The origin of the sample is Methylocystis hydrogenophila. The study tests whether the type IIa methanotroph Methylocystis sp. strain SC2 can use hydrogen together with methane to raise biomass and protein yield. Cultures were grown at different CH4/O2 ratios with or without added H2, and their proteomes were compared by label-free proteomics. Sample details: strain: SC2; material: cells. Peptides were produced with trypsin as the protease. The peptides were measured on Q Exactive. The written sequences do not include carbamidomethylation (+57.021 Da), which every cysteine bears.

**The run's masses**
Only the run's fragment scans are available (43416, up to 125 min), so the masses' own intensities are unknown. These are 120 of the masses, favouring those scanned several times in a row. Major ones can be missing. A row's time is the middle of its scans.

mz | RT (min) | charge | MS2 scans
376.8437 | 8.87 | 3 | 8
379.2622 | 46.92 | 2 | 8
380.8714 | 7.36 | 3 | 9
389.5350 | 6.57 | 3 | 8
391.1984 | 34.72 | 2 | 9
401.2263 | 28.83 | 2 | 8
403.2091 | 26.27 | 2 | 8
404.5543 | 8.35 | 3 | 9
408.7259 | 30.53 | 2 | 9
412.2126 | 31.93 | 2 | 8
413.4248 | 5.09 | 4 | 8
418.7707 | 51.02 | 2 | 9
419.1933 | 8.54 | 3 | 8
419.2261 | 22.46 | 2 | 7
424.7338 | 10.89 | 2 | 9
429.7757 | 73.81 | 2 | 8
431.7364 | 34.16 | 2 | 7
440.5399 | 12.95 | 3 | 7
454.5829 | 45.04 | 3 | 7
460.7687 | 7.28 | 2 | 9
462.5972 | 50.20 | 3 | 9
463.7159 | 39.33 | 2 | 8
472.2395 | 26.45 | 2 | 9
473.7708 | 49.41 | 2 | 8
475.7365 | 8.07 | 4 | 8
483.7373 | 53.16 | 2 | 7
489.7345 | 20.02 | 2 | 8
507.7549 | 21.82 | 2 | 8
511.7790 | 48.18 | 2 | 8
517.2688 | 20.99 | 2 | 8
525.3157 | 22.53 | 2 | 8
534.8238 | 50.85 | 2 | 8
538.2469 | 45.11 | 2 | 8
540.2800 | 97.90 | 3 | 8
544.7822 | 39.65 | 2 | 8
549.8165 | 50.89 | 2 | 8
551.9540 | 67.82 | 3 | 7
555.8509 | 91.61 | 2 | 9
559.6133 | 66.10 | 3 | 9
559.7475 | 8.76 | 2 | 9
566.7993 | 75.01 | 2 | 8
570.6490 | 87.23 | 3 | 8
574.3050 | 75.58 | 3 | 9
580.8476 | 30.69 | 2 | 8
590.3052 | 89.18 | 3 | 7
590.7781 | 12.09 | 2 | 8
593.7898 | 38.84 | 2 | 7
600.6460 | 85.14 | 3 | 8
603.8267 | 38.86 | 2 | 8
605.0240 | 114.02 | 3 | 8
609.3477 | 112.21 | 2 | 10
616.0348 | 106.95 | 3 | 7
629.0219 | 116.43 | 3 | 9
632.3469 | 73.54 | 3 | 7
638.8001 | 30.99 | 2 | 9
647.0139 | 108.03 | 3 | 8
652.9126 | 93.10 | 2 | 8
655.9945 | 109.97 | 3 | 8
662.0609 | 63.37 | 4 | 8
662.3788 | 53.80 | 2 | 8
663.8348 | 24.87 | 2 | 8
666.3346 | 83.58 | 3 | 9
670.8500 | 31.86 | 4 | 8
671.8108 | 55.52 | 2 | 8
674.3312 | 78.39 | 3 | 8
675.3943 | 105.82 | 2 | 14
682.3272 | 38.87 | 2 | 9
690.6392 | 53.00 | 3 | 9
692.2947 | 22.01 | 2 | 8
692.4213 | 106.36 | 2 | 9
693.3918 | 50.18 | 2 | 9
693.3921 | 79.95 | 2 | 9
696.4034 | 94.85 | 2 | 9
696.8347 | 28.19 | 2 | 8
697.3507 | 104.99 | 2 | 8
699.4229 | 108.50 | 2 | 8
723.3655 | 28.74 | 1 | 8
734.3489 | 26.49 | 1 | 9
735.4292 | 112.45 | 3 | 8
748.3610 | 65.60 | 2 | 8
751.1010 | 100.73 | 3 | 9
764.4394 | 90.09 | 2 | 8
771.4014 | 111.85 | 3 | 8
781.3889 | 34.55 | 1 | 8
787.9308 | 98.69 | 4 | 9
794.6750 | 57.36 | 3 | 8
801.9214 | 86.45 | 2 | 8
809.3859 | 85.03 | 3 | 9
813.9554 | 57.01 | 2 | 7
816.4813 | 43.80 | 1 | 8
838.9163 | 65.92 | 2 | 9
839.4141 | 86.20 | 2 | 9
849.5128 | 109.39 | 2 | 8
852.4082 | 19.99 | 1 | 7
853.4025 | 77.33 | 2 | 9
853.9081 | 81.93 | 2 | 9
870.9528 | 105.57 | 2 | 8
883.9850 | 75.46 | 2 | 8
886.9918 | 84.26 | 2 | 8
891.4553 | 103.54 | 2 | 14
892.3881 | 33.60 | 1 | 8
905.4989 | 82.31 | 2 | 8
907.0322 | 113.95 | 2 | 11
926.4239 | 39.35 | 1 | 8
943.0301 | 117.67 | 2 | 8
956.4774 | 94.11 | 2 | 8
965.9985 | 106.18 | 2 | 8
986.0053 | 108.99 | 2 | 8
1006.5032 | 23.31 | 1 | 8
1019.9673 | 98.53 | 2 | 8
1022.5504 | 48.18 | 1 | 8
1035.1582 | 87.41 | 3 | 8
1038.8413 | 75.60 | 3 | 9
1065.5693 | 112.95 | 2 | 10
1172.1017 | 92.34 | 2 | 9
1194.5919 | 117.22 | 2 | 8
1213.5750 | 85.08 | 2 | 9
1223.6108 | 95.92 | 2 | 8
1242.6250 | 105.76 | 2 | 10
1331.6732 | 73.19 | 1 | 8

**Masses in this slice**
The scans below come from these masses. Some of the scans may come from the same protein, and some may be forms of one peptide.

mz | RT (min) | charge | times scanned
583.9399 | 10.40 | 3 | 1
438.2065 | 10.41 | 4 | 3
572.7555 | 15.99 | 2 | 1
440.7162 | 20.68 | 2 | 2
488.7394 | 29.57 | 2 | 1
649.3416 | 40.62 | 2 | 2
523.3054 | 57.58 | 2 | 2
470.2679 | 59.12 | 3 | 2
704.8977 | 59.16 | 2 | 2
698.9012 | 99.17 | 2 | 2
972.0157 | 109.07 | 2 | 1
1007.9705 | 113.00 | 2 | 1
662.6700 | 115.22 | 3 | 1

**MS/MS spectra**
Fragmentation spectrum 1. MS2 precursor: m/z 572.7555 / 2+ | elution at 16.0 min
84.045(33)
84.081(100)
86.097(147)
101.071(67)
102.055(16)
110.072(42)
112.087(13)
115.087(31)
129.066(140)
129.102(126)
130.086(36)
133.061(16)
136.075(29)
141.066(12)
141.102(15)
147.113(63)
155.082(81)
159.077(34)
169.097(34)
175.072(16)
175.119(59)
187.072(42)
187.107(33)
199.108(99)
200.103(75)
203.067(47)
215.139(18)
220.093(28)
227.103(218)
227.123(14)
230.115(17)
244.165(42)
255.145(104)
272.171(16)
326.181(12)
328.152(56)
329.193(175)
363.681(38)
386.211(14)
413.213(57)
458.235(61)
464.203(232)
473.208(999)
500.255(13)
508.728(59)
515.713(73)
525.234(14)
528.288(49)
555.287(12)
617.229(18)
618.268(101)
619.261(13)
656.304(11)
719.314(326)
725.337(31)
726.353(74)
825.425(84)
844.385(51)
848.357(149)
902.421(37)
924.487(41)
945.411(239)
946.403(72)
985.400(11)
Putative IDs:
  AGAPETCEPGR 0.98
Fragment assignments: y1+ (175.119); y3+ (329.193); y4+ (458.235); y5+ (618.268); y6+ (719.314); y7+ (848.357); y8+ (945.411); y8++ (473.208); y9++ (508.728); b2+ (129.066); b3+ (200.103); y8-H2O++ (464.203); a2+ (101.071); int. AP-CO (141.102); int. PG (155.082); int. AP (169.097); int. PE-CO (199.108); int. PE (227.103); int. PET (328.152); imm. E-H2O (84.045); imm. E (102.055); imm. R-NH3 (112.087)

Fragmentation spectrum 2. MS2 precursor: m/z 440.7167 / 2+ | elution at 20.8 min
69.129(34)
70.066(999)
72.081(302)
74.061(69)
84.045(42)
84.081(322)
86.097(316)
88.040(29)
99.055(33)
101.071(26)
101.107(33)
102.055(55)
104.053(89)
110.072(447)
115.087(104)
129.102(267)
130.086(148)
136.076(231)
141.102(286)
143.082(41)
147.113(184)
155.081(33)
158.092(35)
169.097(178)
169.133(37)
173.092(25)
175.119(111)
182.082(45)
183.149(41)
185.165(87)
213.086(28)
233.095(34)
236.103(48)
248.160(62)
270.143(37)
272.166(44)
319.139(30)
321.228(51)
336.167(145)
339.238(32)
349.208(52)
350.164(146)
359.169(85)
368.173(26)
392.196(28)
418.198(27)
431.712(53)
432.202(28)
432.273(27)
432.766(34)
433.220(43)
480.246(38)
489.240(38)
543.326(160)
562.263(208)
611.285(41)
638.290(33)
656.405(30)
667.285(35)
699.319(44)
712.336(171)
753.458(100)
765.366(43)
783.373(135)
Putative IDs: unknown

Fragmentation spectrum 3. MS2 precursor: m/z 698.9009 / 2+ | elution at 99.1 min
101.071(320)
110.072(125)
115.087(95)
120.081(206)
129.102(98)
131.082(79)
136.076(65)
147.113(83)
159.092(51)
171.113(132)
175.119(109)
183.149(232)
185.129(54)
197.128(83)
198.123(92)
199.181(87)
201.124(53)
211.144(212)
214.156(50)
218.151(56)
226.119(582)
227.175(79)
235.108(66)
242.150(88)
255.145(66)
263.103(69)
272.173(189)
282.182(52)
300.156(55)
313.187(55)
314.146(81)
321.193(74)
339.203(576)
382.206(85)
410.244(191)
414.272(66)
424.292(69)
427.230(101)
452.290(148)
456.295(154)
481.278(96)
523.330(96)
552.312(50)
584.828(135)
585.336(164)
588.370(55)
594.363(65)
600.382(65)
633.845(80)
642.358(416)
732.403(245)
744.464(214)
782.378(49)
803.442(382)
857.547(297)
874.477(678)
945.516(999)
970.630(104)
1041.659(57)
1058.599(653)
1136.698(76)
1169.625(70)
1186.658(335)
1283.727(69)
Putative IDs:
  LPQLAAAFEALPR 0.99
Fragment assignments: y1+ (175.119); y2+ (272.173); y4+ (456.295); y5+ (585.336); y6+ (732.403); y7+ (803.442); y8+ (874.477); y9+ (945.516); y10+ (1058.599); y11+ (1186.658); y12++ (642.358); b2+ (211.144); b3+ (339.203); b4+ (452.290); b6+ (594.363); y2-NH3+ (255.145); y11-NH3+ (1169.625); y11-H2O++ (584.828); y12-NH3++ (633.845); b3-H2O+ (321.193); a2+ (183.149); a4+ (424.292); int. LA (185.129); int. PQ-CO (198.123); int. QL-CO (214.156); int. PQ (226.119); int. QL (242.150); int. ALP (282.182); int. QLA (313.187); int. PQLAA (481.278); int. PQLAAA (552.312); imm. Q (101.071); imm. F (120.081)

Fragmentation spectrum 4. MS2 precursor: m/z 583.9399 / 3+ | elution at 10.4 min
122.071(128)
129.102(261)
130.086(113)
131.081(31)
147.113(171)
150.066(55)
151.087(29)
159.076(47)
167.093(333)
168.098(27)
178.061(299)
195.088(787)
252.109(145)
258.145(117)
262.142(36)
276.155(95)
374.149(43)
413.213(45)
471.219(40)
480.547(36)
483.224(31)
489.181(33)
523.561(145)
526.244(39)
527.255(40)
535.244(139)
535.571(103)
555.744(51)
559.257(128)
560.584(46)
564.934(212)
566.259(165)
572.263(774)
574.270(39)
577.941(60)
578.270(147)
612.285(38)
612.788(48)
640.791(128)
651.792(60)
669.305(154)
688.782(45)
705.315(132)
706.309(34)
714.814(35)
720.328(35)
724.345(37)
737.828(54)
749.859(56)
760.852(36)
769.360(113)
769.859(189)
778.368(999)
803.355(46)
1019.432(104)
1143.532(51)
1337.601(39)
Putative IDs:
  GHGTERPGSCALNHEK 0.90
Fragment assignments: y1+ (147.113); y2+ (276.155); y3+ (413.213); y4+ (527.255); y13++ (749.859); y14++ (778.368); y15+++ (564.934); b2+ (195.088); b3+ (252.109); b11++ (555.744); b12++ (612.285); b13+ (1337.601); b13++ (669.305); b14++ (737.828); y1-H2O+ (129.102); y1-NH3+ (130.086); y2-H2O+ (258.145); y14-H2O++ (769.360); y14-NH3++ (769.859); a2+ (167.093); parent-H2O+++ (577.941); parent-NH3+++ (578.270); int. GT-CO (131.081); int. GT (159.076); a2+ isotope (168.098); b12++ isotope (612.788)

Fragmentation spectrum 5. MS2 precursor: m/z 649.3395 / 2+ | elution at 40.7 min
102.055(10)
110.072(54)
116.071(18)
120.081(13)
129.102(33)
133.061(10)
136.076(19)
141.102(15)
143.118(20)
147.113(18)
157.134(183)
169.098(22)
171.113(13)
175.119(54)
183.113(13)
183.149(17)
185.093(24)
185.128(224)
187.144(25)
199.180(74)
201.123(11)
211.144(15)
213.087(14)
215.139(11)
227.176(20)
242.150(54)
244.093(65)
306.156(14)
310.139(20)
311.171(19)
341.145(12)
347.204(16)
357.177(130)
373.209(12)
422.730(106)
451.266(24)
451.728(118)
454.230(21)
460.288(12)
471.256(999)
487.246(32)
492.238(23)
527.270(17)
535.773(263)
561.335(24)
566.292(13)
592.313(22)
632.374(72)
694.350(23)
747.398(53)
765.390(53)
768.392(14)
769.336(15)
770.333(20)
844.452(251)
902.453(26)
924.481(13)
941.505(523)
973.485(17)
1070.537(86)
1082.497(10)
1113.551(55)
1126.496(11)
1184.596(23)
Putative IDs:
  LAGDPPDATITAR 0.99
Fragment assignments: y1+ (175.119); y3+ (347.204); y4+ (460.288); y5+ (561.335); y6+ (632.374); y7+ (747.398); y8+ (844.452); y8++ (422.730); y9+ (941.505); y9++ (471.256); y11+ (1113.551); y12+ (1184.596); b2+ (185.128); b3+ (242.150); b4+ (357.177); b5+ (454.230); y9-NH3+ (924.481); a2+ (157.134); int. DP-CO (185.093); int. TI-CO (187.144); int. DP (213.087); int. TI (215.139); int. AGD (244.093); int. DPP (310.139); int. AGDP (341.145)

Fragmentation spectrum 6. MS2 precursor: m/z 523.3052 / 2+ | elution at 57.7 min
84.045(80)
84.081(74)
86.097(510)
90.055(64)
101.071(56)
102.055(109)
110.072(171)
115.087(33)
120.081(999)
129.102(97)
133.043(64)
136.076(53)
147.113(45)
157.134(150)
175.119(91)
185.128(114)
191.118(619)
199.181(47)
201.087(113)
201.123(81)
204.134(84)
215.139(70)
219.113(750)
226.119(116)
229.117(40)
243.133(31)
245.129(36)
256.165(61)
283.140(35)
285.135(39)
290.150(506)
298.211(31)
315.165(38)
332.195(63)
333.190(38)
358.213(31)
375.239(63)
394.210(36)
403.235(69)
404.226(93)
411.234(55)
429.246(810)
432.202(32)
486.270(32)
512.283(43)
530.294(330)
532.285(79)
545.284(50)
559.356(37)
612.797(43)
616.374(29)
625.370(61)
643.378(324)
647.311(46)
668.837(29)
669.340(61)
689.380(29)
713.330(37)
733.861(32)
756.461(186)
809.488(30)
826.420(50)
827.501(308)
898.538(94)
Putative IDs:
  FAALLTPQGK 0.99
Fragment assignments: y1+ (147.113); y2+ (204.134); y3+ (332.195); y4+ (429.246); y5+ (530.294); y6+ (643.378); y7+ (756.461); y8+ (827.501); y9+ (898.538); b2+ (219.113); b3+ (290.150); b4+ (403.235); y1-H2O+ (129.102); y3-NH3+ (315.165); y4-H2O+ (411.234); y5-H2O+ (512.283); y6-H2O+ (625.370); y8-H2O+ (809.488); a2+ (191.118); a4+ (375.239); int. AL-CO (157.134); int. AL (185.128); int. LT (215.139); int. PQ (226.119); int. AAL (256.165); int. PQG (283.140); int. ALL (298.211); imm. Q-NH3 (84.045); imm. K-NH3 (84.081); imm. L/I (86.097); imm. Q (101.071); imm. F (120.081)

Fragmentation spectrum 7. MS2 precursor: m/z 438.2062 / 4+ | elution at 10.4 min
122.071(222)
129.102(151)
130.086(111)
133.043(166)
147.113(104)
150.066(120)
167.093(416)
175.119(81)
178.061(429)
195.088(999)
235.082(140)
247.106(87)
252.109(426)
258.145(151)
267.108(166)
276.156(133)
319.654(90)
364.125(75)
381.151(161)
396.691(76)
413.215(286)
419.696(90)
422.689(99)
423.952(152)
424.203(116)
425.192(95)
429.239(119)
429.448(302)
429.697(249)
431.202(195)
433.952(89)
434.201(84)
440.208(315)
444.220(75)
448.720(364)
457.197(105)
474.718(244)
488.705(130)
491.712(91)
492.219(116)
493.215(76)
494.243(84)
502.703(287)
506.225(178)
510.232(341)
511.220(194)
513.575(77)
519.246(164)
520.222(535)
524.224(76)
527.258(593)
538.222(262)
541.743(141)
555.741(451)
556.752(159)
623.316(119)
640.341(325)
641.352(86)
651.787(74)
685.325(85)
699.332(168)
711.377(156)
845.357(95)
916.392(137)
The same neutral mass as scan 4, at another charge and at about the same time. Shared peaks include that scan's b2+, b3+, b11++, y1+, y2+, y3+ and y4+.
Putative IDs:
  GHGTERPGSCALNHEK 0.99
Fragment assignments: y1+ (147.113); y2+ (276.156); y3+ (413.215); y4+ (527.258); y5+ (640.341); y6+ (711.377); y12++ (699.332); y14+++ (519.246); y15++++ (423.952); b2+ (195.088); b3+ (252.109); b6++ (319.654); b8++ (396.691); b9++ (440.208); b10++ (520.222); b11++ (555.741); y1-H2O+ (129.102); y1-NH3+ (130.086); y2-H2O+ (258.145); y4-NH3+ (510.232); y5-NH3+ (623.316); b9-H2O++ (431.202); b10-H2O++ (511.220); a2+ (167.093); parent-NH3++++ (433.952); int. HE (267.108); int. NHE (381.151); int. GTER (444.220); imm. C(cam) (133.043); y15++++ isotope (424.203); parent-NH3++++ isotope (434.201)

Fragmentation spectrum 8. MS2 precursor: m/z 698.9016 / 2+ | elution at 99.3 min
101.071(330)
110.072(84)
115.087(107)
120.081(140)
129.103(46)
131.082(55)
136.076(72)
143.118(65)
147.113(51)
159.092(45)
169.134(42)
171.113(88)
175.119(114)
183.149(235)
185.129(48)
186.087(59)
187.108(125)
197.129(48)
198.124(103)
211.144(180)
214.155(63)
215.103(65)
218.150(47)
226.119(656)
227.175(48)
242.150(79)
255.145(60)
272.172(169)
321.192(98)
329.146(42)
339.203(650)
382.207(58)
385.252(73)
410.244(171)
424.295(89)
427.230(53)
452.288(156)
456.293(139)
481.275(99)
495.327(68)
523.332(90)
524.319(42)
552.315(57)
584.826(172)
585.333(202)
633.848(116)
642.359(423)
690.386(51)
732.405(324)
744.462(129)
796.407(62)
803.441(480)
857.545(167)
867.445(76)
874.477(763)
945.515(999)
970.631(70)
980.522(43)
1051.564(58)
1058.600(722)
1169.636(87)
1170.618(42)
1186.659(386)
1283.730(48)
The same precursor as scan 3 and at about the same time. Recurring here: scan 3's y5+, y6+, y7+, y8+, y9+, y10+, y11+ and y12++.
Putative IDs:
  LPQLAAAFEALPR 0.99
Fragment assignments: y1+ (175.119); y2+ (272.172); y3+ (385.252); y4+ (456.293); y5+ (585.333); y6+ (732.405); y7+ (803.441); y8+ (874.477); y9+ (945.515); y10+ (1058.600); y11+ (1186.659); y12++ (642.359); b2+ (211.144); b3+ (339.203); b4+ (452.288); y2-NH3+ (255.145); y11-NH3+ (1169.636); y11-H2O++ (584.826); y12-NH3++ (633.848); b3-H2O+ (321.192); a2+ (183.149); a4+ (424.295); parent-NH3++ (690.386); int. LA (185.129); int. PQ-CO (198.124); int. QL-CO (214.155); int. PQ (226.119); int. QL (242.150); int. PQLAA (481.275); int. PQLAAA (552.315); imm. Q (101.071); imm. F (120.081)

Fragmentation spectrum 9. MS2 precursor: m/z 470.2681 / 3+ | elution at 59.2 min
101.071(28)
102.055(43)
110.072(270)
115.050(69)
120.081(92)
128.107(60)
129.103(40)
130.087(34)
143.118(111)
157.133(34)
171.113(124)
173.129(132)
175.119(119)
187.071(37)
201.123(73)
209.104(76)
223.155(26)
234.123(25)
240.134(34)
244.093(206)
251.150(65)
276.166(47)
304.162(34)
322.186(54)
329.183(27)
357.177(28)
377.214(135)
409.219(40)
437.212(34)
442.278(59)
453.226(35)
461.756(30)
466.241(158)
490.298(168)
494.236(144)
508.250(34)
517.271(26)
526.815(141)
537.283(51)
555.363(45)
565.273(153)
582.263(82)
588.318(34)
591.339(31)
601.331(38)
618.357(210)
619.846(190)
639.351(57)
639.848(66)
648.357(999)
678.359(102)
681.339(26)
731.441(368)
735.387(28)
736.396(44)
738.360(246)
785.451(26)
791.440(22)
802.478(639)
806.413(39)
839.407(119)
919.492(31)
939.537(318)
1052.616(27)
Putative IDs:
  LGGELHALQLTTR 0.99
Fragment assignments: y1+ (175.119); y2+ (276.166); y3+ (377.214); y4+ (490.298); y5+ (618.357); y6+ (731.441); y7+ (802.478); y8+ (939.537); y9+ (1052.616); y9++ (526.815); y10++ (591.339); y11++ (619.846); y12++ (648.357); b2+ (171.113); b4+ (357.177); b6++ (304.162); b7+ (678.359); b8+ (791.440); b9+ (919.492); y5-NH3+ (601.331); y7-NH3+ (785.451); y8-NH3++ (461.756); y12-H2O++ (639.351); y12-NH3++ (639.848); a2+ (143.118); a4+ (329.183); int. GG (115.050); int. GE (187.071); int. HA (209.104); int. LH-CO (223.155); int. GGE (244.093); int. LH (251.150); int. LHA (322.186); int. GELH (437.212); imm. Q (101.071); imm. E (102.055); imm. H (110.072)

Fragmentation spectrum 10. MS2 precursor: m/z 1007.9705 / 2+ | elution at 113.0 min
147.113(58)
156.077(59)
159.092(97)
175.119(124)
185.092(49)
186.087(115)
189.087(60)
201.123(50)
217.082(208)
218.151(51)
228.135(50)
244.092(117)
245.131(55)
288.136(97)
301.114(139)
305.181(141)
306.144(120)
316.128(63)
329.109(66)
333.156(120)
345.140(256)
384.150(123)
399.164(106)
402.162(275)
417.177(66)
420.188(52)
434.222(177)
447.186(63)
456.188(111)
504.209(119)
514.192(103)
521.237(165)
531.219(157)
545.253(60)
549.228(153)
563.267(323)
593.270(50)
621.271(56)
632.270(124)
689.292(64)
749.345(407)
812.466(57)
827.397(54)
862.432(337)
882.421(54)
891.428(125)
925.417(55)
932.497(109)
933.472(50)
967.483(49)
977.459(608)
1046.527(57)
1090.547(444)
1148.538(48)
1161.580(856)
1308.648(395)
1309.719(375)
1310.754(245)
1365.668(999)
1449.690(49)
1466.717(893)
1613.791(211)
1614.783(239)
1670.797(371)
Putative IDs:
  TDQGFTGFAIDLWEESAK 0.99
Fragment assignments: y1+ (147.113); y2+ (218.151); y3+ (305.181); y4+ (434.222); y5+ (563.267); y6+ (749.345); y7+ (862.432); y8+ (977.459); y9+ (1090.547); y10+ (1161.580); y11+ (1308.648); y12+ (1365.668); y13+ (1466.717); y14+ (1613.791); y15+ (1670.797); b2+ (217.082); b3+ (345.140); b4+ (402.162); b5+ (549.228); b9+ (925.417); y2-NH3+ (201.123); y5-H2O+ (545.253); y13-NH3+ (1449.690); y15-NH3++ (827.397); y16-NH3++ (891.428); b4-H2O+ (384.150); b5-H2O+ (531.219); b6-H2O+ (632.270); b7-H2O+ (689.292); a2+ (189.087); a5+ (521.237); int. QG (186.087); int. DQ (244.092); int. WE-CO (288.136); int. DQG (301.114); int. GFT (306.144); int. WE (316.128); int. QGF (333.156); imm. W (159.092); y14+ isotope (1614.783)

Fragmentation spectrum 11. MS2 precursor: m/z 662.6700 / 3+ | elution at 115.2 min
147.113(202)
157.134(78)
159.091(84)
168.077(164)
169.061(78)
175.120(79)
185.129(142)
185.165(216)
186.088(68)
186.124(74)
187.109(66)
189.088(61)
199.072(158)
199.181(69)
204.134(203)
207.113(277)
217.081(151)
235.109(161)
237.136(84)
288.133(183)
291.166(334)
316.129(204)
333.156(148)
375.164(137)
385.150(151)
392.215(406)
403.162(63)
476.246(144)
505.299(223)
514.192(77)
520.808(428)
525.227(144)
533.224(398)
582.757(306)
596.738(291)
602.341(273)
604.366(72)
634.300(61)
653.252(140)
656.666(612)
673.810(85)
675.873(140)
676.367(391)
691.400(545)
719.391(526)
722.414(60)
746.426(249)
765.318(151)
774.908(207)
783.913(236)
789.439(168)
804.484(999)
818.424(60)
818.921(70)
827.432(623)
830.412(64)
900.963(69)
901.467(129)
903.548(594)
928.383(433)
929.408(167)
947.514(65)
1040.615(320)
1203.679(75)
Putative IDs:
  QGFSESFYHVLSVLTSGK 0.99
Fragment assignments: y1+ (147.113); y2+ (204.134); y3+ (291.166); y4+ (392.215); y5+ (505.299); y6+ (604.366); y7+ (691.400); y8+ (804.484); y9+ (903.548); y10+ (1040.615); y10++ (520.808); y11+ (1203.679); y11++ (602.341); y12++ (675.873); y13++ (719.391); y14++ (783.913); y15++ (827.432); y16++ (900.963); b2+ (186.088); b3+ (333.156); y2-H2O+ (186.124); y2-NH3+ (187.109); y14-H2O++ (774.908); y15-H2O++ (818.424); y15-NH3++ (818.921); b2-H2O+ (168.077); b2-NH3+ (169.061); b3-NH3+ (316.129); b4-NH3+ (403.162); b7-H2O+ (765.318); b8-H2O+ (928.383); b9-H2O++ (533.224); b10-H2O++ (582.757); parent-H2O+++ (656.666); int. TS (189.088); int. SE-H2O (199.072); int. FS-CO (207.113); int. SE (217.081); int. FS (235.109); int. HV (237.136); y16++ isotope (901.467)

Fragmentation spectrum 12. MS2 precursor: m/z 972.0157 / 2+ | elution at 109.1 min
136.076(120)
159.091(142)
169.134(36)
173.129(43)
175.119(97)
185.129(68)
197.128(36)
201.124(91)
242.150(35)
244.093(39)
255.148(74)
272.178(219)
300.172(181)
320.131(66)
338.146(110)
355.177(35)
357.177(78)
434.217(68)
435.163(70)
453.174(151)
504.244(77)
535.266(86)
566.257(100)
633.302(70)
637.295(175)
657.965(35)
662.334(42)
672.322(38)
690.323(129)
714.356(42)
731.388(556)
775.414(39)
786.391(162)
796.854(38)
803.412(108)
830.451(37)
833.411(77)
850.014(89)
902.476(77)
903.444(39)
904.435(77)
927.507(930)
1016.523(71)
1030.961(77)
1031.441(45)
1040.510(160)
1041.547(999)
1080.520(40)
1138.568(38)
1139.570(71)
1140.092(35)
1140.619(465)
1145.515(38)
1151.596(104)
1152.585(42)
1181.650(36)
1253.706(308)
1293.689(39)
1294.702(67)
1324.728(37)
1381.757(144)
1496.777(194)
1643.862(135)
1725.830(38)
Putative IDs:
  WLFDGALVNPVPVTVCR 0.99
Fragment assignments: y1+ (175.119); y3+ (434.217); y4+ (535.266); y6+ (731.388); y7+ (830.451); y8+ (927.507); y9+ (1041.547); y10+ (1140.619); y11+ (1253.706); y12+ (1324.728); y13+ (1381.757); y14+ (1496.777); y15+ (1643.862); b2+ (300.172); b6+ (690.323); b7+ (803.412); b8+ (902.476); b9+ (1016.523); y6-NH3+ (714.356); b6-H2O+ (672.322); a2+ (272.178); a6+ (662.334); a7+ (775.414); int. PV-CO (169.134); int. VT-CO (173.129); int. AL (185.129); int. PV (197.128); int. VT (201.124); int. GAL (242.150); int. DGA (244.093); int. DGAL (357.177); imm. W (159.091)
Likely co-fragmented peptide: EAHDIAPVPWAGAAMLEHLAAQGDWQK (3+, m/z 971.48): b3+ (338.146); b4+ (453.174); b5+ (566.257); y5+ (633.302); b6+ (637.295); b8+ (833.411); y16+ (1725.830)

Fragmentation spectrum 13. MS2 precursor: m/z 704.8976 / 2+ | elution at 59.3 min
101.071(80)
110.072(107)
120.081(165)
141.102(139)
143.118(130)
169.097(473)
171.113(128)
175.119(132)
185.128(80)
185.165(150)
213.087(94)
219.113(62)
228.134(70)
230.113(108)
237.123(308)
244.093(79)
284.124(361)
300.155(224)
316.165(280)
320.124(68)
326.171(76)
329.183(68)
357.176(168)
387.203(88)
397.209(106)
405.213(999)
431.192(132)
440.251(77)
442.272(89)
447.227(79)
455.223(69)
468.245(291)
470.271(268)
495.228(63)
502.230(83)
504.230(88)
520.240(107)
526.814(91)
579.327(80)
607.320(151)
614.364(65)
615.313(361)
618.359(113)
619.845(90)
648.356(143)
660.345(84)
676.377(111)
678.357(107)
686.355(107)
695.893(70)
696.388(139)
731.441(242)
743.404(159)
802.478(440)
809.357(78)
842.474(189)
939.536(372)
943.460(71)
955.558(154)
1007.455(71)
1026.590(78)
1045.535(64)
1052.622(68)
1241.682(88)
Same neutral mass as scan 9, at another charge and at about the same time. Recurring here: that scan's y5+, y6+, y7+, y8+, y9+, y9++, y11++ and y12++.
Putative IDs:
  LGGELHALQLTTR 0.99
Fragment assignments: y1+ (175.119); y5+ (618.359); y6+ (731.441); y7+ (802.478); y8+ (939.536); y8++ (470.271); y9+ (1052.622); y9++ (526.814); y11++ (619.845); y12++ (648.356); b2+ (171.113); b3+ (228.134); b4+ (357.176); b6+ (607.320); b7+ (678.357); b7-H2O+ (660.345); a2+ (143.118); a4+ (329.183); a6+ (579.327); parent-H2O++ (695.893); parent-NH3++ (696.388); int. GGE (244.093); int. GEL (300.155); imm. Q (101.071); imm. H (110.072)

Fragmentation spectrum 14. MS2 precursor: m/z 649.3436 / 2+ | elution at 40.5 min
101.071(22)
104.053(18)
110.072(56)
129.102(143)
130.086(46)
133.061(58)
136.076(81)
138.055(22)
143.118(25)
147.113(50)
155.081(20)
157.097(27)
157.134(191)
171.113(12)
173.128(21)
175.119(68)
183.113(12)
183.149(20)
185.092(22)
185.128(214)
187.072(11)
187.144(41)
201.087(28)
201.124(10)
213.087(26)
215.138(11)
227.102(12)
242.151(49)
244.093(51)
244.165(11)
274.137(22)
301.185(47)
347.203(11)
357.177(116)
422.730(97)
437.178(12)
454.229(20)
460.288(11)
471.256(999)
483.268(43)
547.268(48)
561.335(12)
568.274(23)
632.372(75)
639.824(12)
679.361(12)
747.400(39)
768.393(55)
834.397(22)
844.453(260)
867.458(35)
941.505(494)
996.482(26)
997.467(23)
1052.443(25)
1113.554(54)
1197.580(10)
Same precursor as scan 5 and at about the same time. Shared peaks include scan 5's y5+, y6+, y7+, y8+, y8++, y9+, y9++ and y11+.
Putative IDs:
  LAGDPPDATITAR 0.90
Fragment assignments: y1+ (175.119); y3+ (347.203); y4+ (460.288); y5+ (561.335); y6+ (632.372); y7+ (747.400); y8+ (844.453); y8++ (422.730); y9+ (941.505); y9++ (471.256); y11+ (1113.554); b2+ (185.128); b3+ (242.151); b4+ (357.177); b5+ (454.229); a2+ (157.134); int. DP-CO (185.092); int. DA (187.072); int. TI-CO (187.144); int. DP (213.087); int. TI (215.138); int. AGD (244.093)

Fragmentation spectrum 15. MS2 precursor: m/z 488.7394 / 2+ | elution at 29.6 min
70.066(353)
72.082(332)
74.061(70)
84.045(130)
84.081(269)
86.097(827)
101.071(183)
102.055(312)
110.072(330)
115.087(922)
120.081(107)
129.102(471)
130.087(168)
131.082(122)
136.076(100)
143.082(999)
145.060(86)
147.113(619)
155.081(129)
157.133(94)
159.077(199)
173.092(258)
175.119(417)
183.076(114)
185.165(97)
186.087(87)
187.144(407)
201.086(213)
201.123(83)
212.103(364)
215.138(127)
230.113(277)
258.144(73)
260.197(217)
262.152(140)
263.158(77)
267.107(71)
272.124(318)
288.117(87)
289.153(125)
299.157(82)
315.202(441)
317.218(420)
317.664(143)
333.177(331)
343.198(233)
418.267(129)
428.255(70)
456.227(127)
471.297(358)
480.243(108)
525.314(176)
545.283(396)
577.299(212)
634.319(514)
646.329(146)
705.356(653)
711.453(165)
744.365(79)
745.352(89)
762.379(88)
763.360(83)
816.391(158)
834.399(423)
Putative IDs:
  AAEAGPFGQ[+0.9840]K 0.98
Fragment assignments: y1+ (147.113); y3+ (333.177); y4+ (480.243); y5+ (577.299); y5++ (289.153); y6+ (634.319); y6++ (317.664); y7+ (705.356); y8+ (834.399); b2+ (143.082); b3+ (272.124); y1-H2O+ (129.102); y1-NH3+ (130.087); y2-H2O+ (258.144); y8-H2O+ (816.391); a2+ (115.087); imm. P (70.066); imm. E-H2O (84.045); imm. K-NH3 (84.081); imm. E (102.055); imm. F (120.081)

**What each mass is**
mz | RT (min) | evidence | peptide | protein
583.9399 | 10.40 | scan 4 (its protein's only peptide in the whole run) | GHGTERPGSCALNHEK | msrB (rests on one peptide)
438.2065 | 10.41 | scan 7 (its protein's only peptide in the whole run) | GHGTERPGSCALNHEK | msrB (rests on one peptide)
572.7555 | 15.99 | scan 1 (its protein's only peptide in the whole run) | AGAPETCEPGR | Chromosomal replication initiator protein DnaA domain-containing protein (A0ABX6EGI3) (rests on one peptide)
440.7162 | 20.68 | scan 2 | unassigned | -
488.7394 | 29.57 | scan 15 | AAEAGPFGQ[+0.9840]K | NTE family protein rssA (A0ABX6EEU4)
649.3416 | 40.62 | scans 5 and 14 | LAGDPPDATITAR | NTE family protein rssA (A0ABX6EEU4)
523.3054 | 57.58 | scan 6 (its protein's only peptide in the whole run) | FAALLTPQGK | gcvT (rests on one peptide)
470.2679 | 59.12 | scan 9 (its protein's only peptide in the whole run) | LGGELHALQLTTR | BolA family transcriptional regulator (A0A3G8M9F8) (rests on one peptide)
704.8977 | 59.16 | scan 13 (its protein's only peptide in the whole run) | LGGELHALQLTTR | BolA family transcriptional regulator (A0A3G8M9F8) (rests on one peptide)
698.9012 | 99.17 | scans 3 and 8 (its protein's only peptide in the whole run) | LPQLAAAFEALPR | SulP family inorganic anion transporter (A0A3G8M4G6) (rests on one peptide)
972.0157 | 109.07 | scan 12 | WLFDGALVNPVPVTVCR | NTE family protein rssA (A0ABX6EEU4)
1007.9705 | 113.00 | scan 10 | TDQGFTGFAIDLWEESAK | Transporter substrate-binding domain-containing protein (A0ABX6EKA0)
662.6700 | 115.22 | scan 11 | QGFSESFYHVLSVLTSGK | Transporter substrate-binding domain-containing protein (A0ABX6EKA0)

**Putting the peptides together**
- Scans 5, 12, 14 and 15: 3 peptides of NTE family protein rssA (F7D13_02365, A0ABX6EEU4, Methylocystis rosea). These scans cover residues 195-211, 244-253 and 297-309 of its 351 residues.
- Scans 10 and 11: 2 peptides of Transporter substrate-binding domain-containing protein (F7D13_07200, A0ABX6EKA0, Methylocystis rosea). These scans cover residues 50-67 and 180-197 of its 370 residues.